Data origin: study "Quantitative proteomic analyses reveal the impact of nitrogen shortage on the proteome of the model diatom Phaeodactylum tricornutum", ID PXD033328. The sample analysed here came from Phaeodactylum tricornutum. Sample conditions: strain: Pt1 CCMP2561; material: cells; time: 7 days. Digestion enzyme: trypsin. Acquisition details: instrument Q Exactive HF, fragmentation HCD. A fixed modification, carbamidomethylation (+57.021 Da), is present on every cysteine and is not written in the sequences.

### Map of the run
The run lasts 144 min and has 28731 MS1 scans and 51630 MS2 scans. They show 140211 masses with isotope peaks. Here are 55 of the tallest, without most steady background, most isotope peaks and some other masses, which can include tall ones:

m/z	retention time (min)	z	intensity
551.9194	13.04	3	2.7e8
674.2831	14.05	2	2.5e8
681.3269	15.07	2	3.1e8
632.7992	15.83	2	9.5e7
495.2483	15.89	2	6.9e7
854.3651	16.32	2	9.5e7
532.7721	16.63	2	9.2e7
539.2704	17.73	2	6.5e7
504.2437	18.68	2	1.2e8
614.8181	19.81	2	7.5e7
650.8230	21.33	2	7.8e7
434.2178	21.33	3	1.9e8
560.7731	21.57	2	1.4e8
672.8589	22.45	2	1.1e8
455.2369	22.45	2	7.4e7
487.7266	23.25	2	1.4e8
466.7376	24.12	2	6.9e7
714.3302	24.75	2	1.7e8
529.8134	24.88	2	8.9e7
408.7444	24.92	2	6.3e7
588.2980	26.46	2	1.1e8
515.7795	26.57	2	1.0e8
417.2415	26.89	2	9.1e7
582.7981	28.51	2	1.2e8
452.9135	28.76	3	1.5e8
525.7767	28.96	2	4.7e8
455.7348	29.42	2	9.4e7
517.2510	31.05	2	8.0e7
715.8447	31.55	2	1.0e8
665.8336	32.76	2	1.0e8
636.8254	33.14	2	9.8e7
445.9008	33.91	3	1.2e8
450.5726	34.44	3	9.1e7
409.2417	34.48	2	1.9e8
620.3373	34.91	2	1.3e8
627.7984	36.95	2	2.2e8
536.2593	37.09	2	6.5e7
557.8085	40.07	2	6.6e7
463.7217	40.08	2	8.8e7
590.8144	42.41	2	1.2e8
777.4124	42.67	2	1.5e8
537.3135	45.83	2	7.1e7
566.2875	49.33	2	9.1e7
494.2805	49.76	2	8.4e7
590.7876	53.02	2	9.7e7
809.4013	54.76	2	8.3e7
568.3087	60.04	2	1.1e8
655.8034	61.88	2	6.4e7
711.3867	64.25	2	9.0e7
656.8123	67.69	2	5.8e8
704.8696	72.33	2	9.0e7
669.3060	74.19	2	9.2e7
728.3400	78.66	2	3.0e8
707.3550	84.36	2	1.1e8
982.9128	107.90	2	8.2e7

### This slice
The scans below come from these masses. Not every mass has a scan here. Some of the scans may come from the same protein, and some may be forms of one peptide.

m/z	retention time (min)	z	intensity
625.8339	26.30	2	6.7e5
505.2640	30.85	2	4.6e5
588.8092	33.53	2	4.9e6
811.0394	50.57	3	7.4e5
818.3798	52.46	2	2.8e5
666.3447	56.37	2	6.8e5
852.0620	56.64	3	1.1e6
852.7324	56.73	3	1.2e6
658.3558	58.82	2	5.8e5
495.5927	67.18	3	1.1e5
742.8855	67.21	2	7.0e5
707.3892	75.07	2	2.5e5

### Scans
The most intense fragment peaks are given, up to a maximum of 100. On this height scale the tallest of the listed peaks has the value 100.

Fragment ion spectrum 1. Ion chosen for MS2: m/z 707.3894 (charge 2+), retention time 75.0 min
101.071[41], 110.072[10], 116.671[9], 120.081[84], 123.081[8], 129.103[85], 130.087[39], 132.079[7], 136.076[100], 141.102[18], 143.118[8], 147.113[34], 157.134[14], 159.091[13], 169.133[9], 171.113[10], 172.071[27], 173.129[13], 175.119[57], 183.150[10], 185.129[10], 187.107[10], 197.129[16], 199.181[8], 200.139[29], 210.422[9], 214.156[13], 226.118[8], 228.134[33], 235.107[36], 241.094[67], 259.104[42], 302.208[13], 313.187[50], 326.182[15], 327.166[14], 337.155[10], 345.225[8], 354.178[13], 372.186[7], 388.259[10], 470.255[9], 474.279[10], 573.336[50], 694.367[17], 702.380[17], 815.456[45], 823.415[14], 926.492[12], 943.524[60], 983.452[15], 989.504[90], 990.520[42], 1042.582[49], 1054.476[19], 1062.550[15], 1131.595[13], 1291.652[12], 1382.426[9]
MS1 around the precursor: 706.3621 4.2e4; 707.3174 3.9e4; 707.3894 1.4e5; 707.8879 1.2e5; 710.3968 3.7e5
Likeliest peptide: GNSIVQLEGLERV
Match confidence: very high
Alternatives: -
Labelled peaks: 573.336 = y5; 702.380 = y6; 815.456 = y7; 943.524 = y8; 1042.582 = y9; 172.071 = b2; 259.104 = b3; 372.186 = b4; 926.492 = y8-NH3; 241.094 = b3-H2O; 354.178 = b4-H2O; 823.415 = b8-H2O; 101.071 = imm(Q)

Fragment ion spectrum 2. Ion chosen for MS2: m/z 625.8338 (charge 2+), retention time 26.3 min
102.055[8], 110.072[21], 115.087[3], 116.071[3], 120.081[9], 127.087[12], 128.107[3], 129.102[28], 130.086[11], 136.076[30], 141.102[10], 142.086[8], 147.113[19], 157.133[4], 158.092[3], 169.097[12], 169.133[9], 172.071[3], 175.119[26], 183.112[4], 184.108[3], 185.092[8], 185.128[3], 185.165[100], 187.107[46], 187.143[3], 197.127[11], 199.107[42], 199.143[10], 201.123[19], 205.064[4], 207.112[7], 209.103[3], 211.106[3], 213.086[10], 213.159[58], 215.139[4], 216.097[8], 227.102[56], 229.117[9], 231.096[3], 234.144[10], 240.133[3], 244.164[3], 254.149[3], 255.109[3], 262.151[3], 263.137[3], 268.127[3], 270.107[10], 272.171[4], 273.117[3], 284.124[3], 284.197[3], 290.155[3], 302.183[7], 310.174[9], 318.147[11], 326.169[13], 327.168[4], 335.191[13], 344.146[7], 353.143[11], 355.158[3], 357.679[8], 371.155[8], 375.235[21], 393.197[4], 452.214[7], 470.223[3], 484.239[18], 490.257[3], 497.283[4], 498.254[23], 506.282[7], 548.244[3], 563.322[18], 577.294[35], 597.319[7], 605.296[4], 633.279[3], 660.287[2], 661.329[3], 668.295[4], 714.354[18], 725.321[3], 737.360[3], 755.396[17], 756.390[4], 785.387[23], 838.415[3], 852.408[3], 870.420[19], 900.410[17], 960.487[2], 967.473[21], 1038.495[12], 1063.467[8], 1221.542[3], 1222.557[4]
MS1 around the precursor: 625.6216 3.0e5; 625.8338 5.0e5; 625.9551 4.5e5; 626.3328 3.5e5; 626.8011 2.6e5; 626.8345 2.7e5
Likeliest peptide: VIAPDGTVYTSK
Match confidence: very high
Alternatives: -
Labelled peaks: 147.113 = y1; 234.144 = y2; 335.191 = y3; 498.254 = y4; 597.319 = y5; 755.396 = y7; 870.420 = y8; 967.473 = y9; 484.239 = y9(2+); 213.159 = b2; 284.197 = b3; 129.102 = y1-H2O; 130.086 = y1-NH3; 852.408 = y8-H2O; 185.165 = a2; 270.107 = internal PDG; 284.124 = internal APD; 371.155 = internal PDGT; 470.223 = internal PDGTV; 136.076 = imm(Y)
Likely co-fragmented peptide: DVPEVNGTYDAHSDTVR, charge 3, m/z 625.62; its peaks: 175.119 = y1; 375.235 = y3; 490.257 = y4; 577.294 = y5; 714.354 = y6; 785.387 = y7; 900.410 = y8; 1221.542 = y11

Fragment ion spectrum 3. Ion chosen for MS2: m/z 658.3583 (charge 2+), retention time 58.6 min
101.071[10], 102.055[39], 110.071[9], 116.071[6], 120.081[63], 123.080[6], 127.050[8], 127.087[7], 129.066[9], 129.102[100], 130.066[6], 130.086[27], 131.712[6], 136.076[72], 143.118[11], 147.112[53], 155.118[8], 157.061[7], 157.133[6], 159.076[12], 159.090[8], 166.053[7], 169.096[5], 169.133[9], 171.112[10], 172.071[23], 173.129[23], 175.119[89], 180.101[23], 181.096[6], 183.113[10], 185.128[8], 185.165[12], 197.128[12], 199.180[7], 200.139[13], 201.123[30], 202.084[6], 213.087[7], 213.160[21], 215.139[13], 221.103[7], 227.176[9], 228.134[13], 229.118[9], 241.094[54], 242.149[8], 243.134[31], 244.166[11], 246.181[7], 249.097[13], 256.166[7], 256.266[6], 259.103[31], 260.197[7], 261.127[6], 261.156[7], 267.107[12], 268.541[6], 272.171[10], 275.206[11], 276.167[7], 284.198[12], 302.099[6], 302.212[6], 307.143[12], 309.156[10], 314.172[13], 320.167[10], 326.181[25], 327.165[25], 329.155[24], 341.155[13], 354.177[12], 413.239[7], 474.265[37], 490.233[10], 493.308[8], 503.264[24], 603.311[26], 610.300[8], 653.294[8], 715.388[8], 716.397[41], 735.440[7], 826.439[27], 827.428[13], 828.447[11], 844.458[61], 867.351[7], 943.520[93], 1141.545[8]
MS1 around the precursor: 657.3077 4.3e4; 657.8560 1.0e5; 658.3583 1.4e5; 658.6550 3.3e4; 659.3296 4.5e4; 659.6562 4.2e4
Likeliest peptide: GNSIVQLEGLER isolated at M+1
Match confidence: very high
Alternatives: -
Labelled peaks: 175.119 = y1; 474.265 = y4; 603.311 = y5; 716.397 = y6; 844.458 = y7; 943.520 = y8; 172.071 = b2; 259.103 = b3; 826.439 = y7-H2O; 827.428 = y7-NH3; 241.094 = b3-H2O; 354.177 = b4-H2O; 413.239 = internal LEGL; 101.071 = imm(Q); 102.055 = imm(E)

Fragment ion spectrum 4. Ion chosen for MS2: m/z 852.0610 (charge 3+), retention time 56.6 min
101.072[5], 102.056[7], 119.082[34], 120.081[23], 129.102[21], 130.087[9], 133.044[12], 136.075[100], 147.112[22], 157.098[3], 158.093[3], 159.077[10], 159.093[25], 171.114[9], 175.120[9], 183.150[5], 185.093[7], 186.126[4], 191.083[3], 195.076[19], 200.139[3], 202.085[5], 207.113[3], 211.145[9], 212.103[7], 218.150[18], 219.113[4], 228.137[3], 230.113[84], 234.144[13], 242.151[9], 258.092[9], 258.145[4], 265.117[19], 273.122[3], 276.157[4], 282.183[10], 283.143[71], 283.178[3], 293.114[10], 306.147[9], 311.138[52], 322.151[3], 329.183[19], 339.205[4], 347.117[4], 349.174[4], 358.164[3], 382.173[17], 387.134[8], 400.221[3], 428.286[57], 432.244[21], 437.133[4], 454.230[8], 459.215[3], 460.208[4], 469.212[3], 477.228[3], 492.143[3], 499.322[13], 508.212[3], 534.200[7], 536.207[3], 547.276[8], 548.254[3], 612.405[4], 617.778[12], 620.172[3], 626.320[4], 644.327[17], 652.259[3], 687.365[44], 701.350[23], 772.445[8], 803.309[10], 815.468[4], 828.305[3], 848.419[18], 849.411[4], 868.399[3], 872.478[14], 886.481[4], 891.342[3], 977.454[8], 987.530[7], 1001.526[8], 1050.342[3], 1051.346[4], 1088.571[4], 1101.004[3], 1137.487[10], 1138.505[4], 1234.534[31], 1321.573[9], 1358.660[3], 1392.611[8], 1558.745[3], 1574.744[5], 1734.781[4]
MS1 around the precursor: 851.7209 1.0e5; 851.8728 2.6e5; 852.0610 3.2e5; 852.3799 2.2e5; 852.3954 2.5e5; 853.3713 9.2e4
Likeliest peptide: TQVAAYWCSEDELEGKPIQDSK
Match confidence: very high
Alternatives: -
Labelled peaks: 147.112 = y1; 234.144 = y2; 349.174 = y3; 477.228 = y4; 687.365 = y6; 815.468 = y7; 872.478 = y8; 1001.526 = y9; 1358.660 = y12; 1574.744 = y14; 1734.781 = y15; 230.113 = b2; 329.183 = b3; 400.221 = b4; 129.102 = y1-H2O; 130.087 = y1-NH3; 459.215 = y4-H2O; 460.208 = y4-NH3; 212.103 = b2-H2O; 454.230 = b5-NH3; 242.151 = internal VAA; 283.178 = internal GKP; 306.147 = internal AAY; 339.205 = internal PIQ; 101.072 = imm(Q); 102.056 = imm(E); 133.044 = imm(C(cam)); 136.075 = imm(Y); 159.093 = imm(W)

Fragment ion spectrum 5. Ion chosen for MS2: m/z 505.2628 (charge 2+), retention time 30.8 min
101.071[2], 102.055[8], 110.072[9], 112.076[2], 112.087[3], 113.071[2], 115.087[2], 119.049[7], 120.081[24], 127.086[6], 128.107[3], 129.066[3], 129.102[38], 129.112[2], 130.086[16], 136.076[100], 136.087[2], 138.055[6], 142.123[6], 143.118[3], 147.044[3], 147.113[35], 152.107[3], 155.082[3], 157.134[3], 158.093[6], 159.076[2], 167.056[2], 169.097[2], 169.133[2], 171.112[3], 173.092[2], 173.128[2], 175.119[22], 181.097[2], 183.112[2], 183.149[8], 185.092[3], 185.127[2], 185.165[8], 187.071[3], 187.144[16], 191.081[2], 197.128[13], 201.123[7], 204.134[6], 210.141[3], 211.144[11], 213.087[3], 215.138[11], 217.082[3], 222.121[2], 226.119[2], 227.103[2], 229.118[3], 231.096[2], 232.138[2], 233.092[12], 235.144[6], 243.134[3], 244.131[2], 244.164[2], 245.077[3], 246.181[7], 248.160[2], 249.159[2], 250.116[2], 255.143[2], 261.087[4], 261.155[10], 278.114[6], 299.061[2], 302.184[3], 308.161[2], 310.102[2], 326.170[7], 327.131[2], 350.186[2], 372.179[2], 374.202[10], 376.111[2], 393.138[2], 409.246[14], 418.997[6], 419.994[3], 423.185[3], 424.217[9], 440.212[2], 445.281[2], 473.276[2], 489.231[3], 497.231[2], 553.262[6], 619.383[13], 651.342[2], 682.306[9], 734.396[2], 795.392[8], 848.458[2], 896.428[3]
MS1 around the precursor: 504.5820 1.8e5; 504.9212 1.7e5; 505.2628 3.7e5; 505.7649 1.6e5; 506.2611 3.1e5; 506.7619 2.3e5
Likeliest peptide: LTLEEYGGK
Match confidence: very high
Alternatives: -
Labelled peaks: 147.113 = y1; 204.134 = y2; 261.155 = y3; 424.217 = y4; 553.262 = y5; 682.306 = y6; 795.392 = y7; 896.428 = y8; 215.138 = b2; 129.102 = y1-H2O; 130.086 = y1-NH3; 244.131 = y3-NH3; 440.212 = y8-NH3(2+); 197.128 = b2-H2O; 187.144 = a2; 278.114 = internal YGG; 372.179 = internal LEE; 102.055 = imm(E); 136.076 = imm(Y)

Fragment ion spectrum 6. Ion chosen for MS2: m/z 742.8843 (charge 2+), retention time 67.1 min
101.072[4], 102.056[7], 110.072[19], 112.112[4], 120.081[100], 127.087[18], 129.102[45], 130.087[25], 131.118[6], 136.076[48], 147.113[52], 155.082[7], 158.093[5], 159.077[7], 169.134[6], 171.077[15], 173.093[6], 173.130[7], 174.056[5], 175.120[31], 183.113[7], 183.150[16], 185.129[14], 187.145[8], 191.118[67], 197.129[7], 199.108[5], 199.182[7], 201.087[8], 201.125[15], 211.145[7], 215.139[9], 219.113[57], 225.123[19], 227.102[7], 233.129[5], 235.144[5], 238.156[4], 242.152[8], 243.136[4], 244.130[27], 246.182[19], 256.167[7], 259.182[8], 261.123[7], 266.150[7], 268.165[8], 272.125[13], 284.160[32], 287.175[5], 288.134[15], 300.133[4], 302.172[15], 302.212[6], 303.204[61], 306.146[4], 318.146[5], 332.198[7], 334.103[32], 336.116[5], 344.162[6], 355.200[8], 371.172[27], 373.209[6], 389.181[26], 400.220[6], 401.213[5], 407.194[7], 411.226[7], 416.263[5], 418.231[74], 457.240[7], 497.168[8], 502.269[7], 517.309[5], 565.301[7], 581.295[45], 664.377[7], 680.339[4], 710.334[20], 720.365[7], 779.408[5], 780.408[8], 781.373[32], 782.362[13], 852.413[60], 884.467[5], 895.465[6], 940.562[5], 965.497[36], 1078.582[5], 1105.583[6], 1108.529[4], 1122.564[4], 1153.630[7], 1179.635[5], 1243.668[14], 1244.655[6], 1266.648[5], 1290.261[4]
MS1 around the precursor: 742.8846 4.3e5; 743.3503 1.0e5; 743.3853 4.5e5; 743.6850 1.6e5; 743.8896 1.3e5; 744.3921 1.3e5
Likeliest peptide: AFSTLIAAEYN[Deamidated]GVK
Match confidence: very high
Alternatives: -
Labelled peaks: 147.113 = y1; 246.182 = y2; 303.204 = y3; 418.231 = y4; 581.295 = y5; 710.334 = y6; 781.373 = y7; 852.413 = y8; 965.497 = y9; 1078.582 = y10; 1179.635 = y11; 219.113 = b2; 306.146 = b3; 407.194 = b4; 129.102 = y1-H2O; 130.087 = y1-NH3; 400.220 = y4-H2O; 288.134 = b3-H2O; 389.181 = b4-H2O; 502.269 = b5-H2O; 191.118 = a2; 173.093 = internal AE-CO; 185.129 = internal IA; 187.145 = internal TL-CO; 197.129 = internal TL-H2O; 201.087 = internal AE; 215.139 = internal TL; 256.167 = internal IAA; 272.125 = internal AAE; 284.160 = internal STL-H2O; 302.172 = internal STL; 102.056 = imm(E); 120.081 = imm(F); 136.076 = imm(Y)

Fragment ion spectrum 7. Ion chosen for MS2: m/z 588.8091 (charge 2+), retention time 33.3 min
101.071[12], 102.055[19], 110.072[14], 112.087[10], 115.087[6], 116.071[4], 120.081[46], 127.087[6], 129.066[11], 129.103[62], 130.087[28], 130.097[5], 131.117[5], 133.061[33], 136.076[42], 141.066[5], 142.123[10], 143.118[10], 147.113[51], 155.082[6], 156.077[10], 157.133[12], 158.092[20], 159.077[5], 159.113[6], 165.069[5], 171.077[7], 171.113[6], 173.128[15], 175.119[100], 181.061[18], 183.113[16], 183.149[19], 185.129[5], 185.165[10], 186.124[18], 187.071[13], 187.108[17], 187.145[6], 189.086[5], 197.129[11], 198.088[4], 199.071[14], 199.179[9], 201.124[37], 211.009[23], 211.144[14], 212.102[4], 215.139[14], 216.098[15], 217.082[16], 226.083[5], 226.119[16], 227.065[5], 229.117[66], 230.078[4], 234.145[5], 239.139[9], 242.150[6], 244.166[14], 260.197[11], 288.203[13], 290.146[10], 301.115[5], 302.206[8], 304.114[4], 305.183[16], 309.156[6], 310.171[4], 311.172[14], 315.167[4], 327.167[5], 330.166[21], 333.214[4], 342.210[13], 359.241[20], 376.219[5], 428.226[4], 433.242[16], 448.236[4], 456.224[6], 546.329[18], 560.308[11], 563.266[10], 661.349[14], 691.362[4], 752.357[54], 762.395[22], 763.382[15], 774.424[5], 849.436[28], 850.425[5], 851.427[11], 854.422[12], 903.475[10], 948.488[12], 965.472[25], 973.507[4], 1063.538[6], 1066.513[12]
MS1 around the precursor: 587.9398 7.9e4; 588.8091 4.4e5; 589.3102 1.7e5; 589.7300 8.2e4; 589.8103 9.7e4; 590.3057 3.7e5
Likeliest peptide: IDVSTDLGAASK
Match confidence: very high
Alternatives: -
Labelled peaks: 147.113 = y1; 234.145 = y2; 305.183 = y3; 376.219 = y4; 433.242 = y5; 546.329 = y6; 661.349 = y7; 762.395 = y8; 849.436 = y9; 948.488 = y10; 1063.538 = y11; 229.117 = b2; 129.103 = y1-H2O; 130.087 = y1-NH3; 310.171 = b3-H2O; 854.422 = b9-H2O; 201.124 = a2; 242.150 = internal LGA; 304.114 = internal STD; 330.166 = internal TDL

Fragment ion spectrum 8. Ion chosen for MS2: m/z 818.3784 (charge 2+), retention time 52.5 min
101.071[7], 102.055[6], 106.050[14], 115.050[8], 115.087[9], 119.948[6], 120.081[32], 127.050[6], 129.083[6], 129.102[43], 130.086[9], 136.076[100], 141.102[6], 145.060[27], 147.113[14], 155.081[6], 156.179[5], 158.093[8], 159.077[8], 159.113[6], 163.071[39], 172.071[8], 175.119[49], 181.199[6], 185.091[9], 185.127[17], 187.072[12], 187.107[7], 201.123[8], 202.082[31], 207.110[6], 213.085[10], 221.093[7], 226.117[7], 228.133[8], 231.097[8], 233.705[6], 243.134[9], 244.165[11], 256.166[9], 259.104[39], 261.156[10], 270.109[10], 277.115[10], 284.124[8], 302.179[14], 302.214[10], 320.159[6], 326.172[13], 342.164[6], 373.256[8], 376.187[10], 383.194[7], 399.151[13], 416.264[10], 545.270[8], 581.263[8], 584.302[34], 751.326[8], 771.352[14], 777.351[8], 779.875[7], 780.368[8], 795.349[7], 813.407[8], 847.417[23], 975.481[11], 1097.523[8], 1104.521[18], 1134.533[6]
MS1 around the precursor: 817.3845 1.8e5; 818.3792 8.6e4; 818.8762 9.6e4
Likeliest peptide: LAAADSGPLDEGYVGGGS
Match confidence: high
Alternatives: -
Labelled peaks: 106.050 = y1; 163.071 = y2; 277.115 = y4; 376.187 = y5; 185.127 = b2; 256.166 = b3; 1097.523 = b12; 145.060 = y2-H2O; 202.082 = y3-H2O; 259.104 = y4-H2O; 172.071 = internal GGG; 320.159 = internal GYV; 326.172 = internal PLD; 383.194 = internal GPLD; 102.055 = imm(E); 136.076 = imm(Y)

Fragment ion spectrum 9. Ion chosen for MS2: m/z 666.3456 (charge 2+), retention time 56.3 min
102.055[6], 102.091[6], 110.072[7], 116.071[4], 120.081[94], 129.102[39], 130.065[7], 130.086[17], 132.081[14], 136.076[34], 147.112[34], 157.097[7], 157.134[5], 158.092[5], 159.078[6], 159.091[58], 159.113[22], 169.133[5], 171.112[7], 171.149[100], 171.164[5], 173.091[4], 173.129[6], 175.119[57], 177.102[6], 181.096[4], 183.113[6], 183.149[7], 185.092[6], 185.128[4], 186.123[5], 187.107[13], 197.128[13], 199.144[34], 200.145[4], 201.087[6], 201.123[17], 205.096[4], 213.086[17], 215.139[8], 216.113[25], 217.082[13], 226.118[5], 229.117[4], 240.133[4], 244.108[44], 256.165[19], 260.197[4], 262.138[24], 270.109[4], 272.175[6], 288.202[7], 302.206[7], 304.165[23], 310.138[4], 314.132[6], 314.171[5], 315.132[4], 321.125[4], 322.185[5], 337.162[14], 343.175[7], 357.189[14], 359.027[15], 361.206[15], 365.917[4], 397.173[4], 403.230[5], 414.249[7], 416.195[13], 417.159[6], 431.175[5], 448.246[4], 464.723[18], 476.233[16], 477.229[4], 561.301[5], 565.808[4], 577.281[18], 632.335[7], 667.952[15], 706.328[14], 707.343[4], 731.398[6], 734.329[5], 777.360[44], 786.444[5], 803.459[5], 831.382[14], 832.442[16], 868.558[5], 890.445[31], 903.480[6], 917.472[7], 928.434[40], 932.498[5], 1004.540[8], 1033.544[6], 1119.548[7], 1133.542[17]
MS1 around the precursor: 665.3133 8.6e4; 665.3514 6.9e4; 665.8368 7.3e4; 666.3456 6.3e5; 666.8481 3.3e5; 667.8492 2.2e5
Likeliest peptide: VVGWIAETDVDK
Match confidence: very high
Alternatives: -
Labelled peaks: 147.112 = y1; 262.138 = y2; 361.206 = y3; 476.233 = y4; 577.281 = y5; 706.328 = y6; 777.360 = y7; 890.445 = y8; 1133.542 = y10; 199.144 = b2; 256.165 = b3; 129.102 = y1-H2O; 130.086 = y1-NH3; 171.149 = a2; 314.171 = internal IAE; 343.175 = internal VGW; 357.189 = internal GWI; 417.159 = internal AETD; 431.175 = internal TDVD; 102.055 = imm(E); 159.091 = imm(W)

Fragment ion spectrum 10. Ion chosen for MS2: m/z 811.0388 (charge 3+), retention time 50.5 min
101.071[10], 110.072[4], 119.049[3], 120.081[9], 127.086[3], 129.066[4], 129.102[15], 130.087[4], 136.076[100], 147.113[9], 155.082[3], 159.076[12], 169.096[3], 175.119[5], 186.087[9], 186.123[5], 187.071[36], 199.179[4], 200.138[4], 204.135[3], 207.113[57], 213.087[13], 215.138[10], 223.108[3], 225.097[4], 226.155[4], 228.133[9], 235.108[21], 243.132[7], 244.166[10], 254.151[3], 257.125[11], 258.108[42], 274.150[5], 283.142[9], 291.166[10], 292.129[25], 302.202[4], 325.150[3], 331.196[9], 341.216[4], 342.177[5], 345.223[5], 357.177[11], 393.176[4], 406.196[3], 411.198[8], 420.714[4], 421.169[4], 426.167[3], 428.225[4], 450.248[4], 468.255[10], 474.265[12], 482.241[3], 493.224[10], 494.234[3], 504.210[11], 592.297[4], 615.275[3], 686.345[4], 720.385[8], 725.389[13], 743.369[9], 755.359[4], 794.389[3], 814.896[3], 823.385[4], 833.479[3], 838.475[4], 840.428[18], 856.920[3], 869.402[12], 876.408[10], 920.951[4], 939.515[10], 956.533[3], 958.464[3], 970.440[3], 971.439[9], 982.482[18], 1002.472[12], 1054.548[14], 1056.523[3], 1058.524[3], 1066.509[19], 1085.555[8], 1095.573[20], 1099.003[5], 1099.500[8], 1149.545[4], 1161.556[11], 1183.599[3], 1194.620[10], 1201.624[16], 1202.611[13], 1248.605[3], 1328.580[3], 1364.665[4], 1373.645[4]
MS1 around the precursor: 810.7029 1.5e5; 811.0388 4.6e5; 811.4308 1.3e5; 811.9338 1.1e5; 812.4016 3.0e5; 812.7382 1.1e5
Likeliest peptide: AYGAYEM[Oxidation]VRPDGTYPGPDELGR isolated at M+1
Match confidence: very high
Alternatives: -
Labelled peaks: 175.119 = y1; 345.223 = y3; 474.265 = y4; 686.345 = y6; 743.369 = y7; 840.428 = y8; 420.714 = y8(2+); 1161.556 = y11; 1373.645 = y13; 814.896 = y15(2+); 235.108 = b2; 292.129 = b3; 823.385 = y8-NH3; 207.113 = a2; 421.169 = internal GAYE; 468.255 = internal VRPD; 136.076 = imm(Y)

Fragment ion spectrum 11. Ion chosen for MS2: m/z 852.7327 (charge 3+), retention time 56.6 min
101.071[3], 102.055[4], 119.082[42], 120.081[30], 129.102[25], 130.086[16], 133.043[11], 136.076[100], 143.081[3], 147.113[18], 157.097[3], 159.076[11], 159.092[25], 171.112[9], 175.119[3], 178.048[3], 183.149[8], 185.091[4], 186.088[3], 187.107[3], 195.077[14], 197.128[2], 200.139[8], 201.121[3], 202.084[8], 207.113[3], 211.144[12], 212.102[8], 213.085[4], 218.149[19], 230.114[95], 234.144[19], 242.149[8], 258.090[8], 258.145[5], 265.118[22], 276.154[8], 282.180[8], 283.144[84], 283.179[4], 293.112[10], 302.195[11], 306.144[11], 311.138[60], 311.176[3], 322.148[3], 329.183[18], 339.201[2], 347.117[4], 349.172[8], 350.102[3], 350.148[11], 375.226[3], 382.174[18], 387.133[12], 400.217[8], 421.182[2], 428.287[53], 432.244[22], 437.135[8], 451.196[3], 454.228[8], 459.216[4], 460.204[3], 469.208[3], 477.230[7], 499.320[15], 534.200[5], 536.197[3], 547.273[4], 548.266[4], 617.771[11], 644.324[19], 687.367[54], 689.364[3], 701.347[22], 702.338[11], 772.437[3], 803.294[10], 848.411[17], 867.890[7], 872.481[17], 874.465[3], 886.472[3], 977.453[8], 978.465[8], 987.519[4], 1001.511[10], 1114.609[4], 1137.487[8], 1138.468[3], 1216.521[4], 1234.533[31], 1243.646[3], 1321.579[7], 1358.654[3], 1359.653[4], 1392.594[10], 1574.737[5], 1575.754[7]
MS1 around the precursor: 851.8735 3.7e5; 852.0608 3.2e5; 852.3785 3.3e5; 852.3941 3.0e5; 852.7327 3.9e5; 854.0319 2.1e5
Likeliest peptide: TQVAAYWCSEDELEGKPIQDSK isolated at M+2
Match confidence: very high
Alternatives: -
Labelled peaks: 147.113 = y1; 234.144 = y2; 349.172 = y3; 477.230 = y4; 687.367 = y6; 872.481 = y8; 1001.511 = y9; 1114.609 = y10; 1243.646 = y11; 1358.654 = y12; 1574.737 = y14; 867.890 = y15(2+); 230.114 = b2; 329.183 = b3; 400.217 = b4; 129.102 = y1-H2O; 130.086 = y1-NH3; 459.216 = y4-H2O; 460.204 = y4-NH3; 212.102 = b2-H2O; 213.085 = b2-NH3; 311.176 = b3-H2O; 454.228 = b5-NH3; 242.149 = internal VAA; 306.144 = internal AAY; 339.201 = internal PIQ; 101.071 = imm(Q); 102.055 = imm(E); 133.043 = imm(C(cam)); 136.076 = imm(Y); 159.092 = imm(W); 1359.653 = y12 isotope; 1575.754 = y14 isotope

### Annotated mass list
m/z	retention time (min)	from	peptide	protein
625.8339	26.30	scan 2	VIAPDGTVYTSK	Uncharacterized protein (B7G3S5)
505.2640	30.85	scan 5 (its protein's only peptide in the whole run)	LTLEEYGGK	Altered inheritance of mitochondria protein 24, mitochondrial (A0A8J9X6V6) (rests on one peptide)
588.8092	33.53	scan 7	IDVSTDLGAASK	Elongation factor 1-gamma (B7FUD3)
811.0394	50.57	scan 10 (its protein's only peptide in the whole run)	AYGAYEM[Oxidation]VRPDGTYPGPDELGR isolated at M+1	Uncharacterized protein (A0A8J9XCC0) (rests on one peptide)
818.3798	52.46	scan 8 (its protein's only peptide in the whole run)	LAAADSGPLDEGYVGGGS	Uncharacterized protein (A0A8J9XCC0) (rests on one peptide)
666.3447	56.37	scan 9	VVGWIAETDVDK	Uncharacterized protein (B7G3S5)
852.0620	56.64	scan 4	TQVAAYWCSEDELEGKPIQDSK	Elongation factor 1-gamma (B7FUD3)
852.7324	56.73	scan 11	TQVAAYWCSEDELEGKPIQDSK isolated at M+2	Elongation factor 1-gamma (B7FUD3)
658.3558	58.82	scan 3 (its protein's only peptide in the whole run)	GNSIVQLEGLER isolated at M+1	Sm protein G (B7G0G4) (rests on one peptide)
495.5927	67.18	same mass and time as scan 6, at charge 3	AFSTLIAAEYN[Deamidated]GVK	Elongation factor 1-gamma (B7FUD3)
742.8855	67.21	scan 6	AFSTLIAAEYN[Deamidated]GVK	Elongation factor 1-gamma (B7FUD3)
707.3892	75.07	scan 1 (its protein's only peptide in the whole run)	GNSIVQLEGLERV	Sm protein G (B7G0G4) (rests on one peptide)

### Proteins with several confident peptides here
- Scans 1 and 3: 2 peptides of Sm protein G (PHATRDRAFT_20588, B7G0G4). These scans cover residues 75-87 of its 87 residues.
- Scans 2 and 9: 2 peptides of Uncharacterized protein (PHATRDRAFT_47263, B7G3S5). These scans cover residues 264-275 and 332-343 of its 407 residues.
- Scans 4, 6, 7 and 11: 3 peptides of Elongation factor 1-gamma (PHATRDRAFT_26176, B7FUD3). These scans cover residues 15-40 and 384-405 of its 408 residues.
- Scans 8 and 10: 2 peptides of Uncharacterized protein (PTTT1_LOCUS49357, A0A8J9XCC0). These scans cover residues 156-177 and 308-325 of its 325 residues.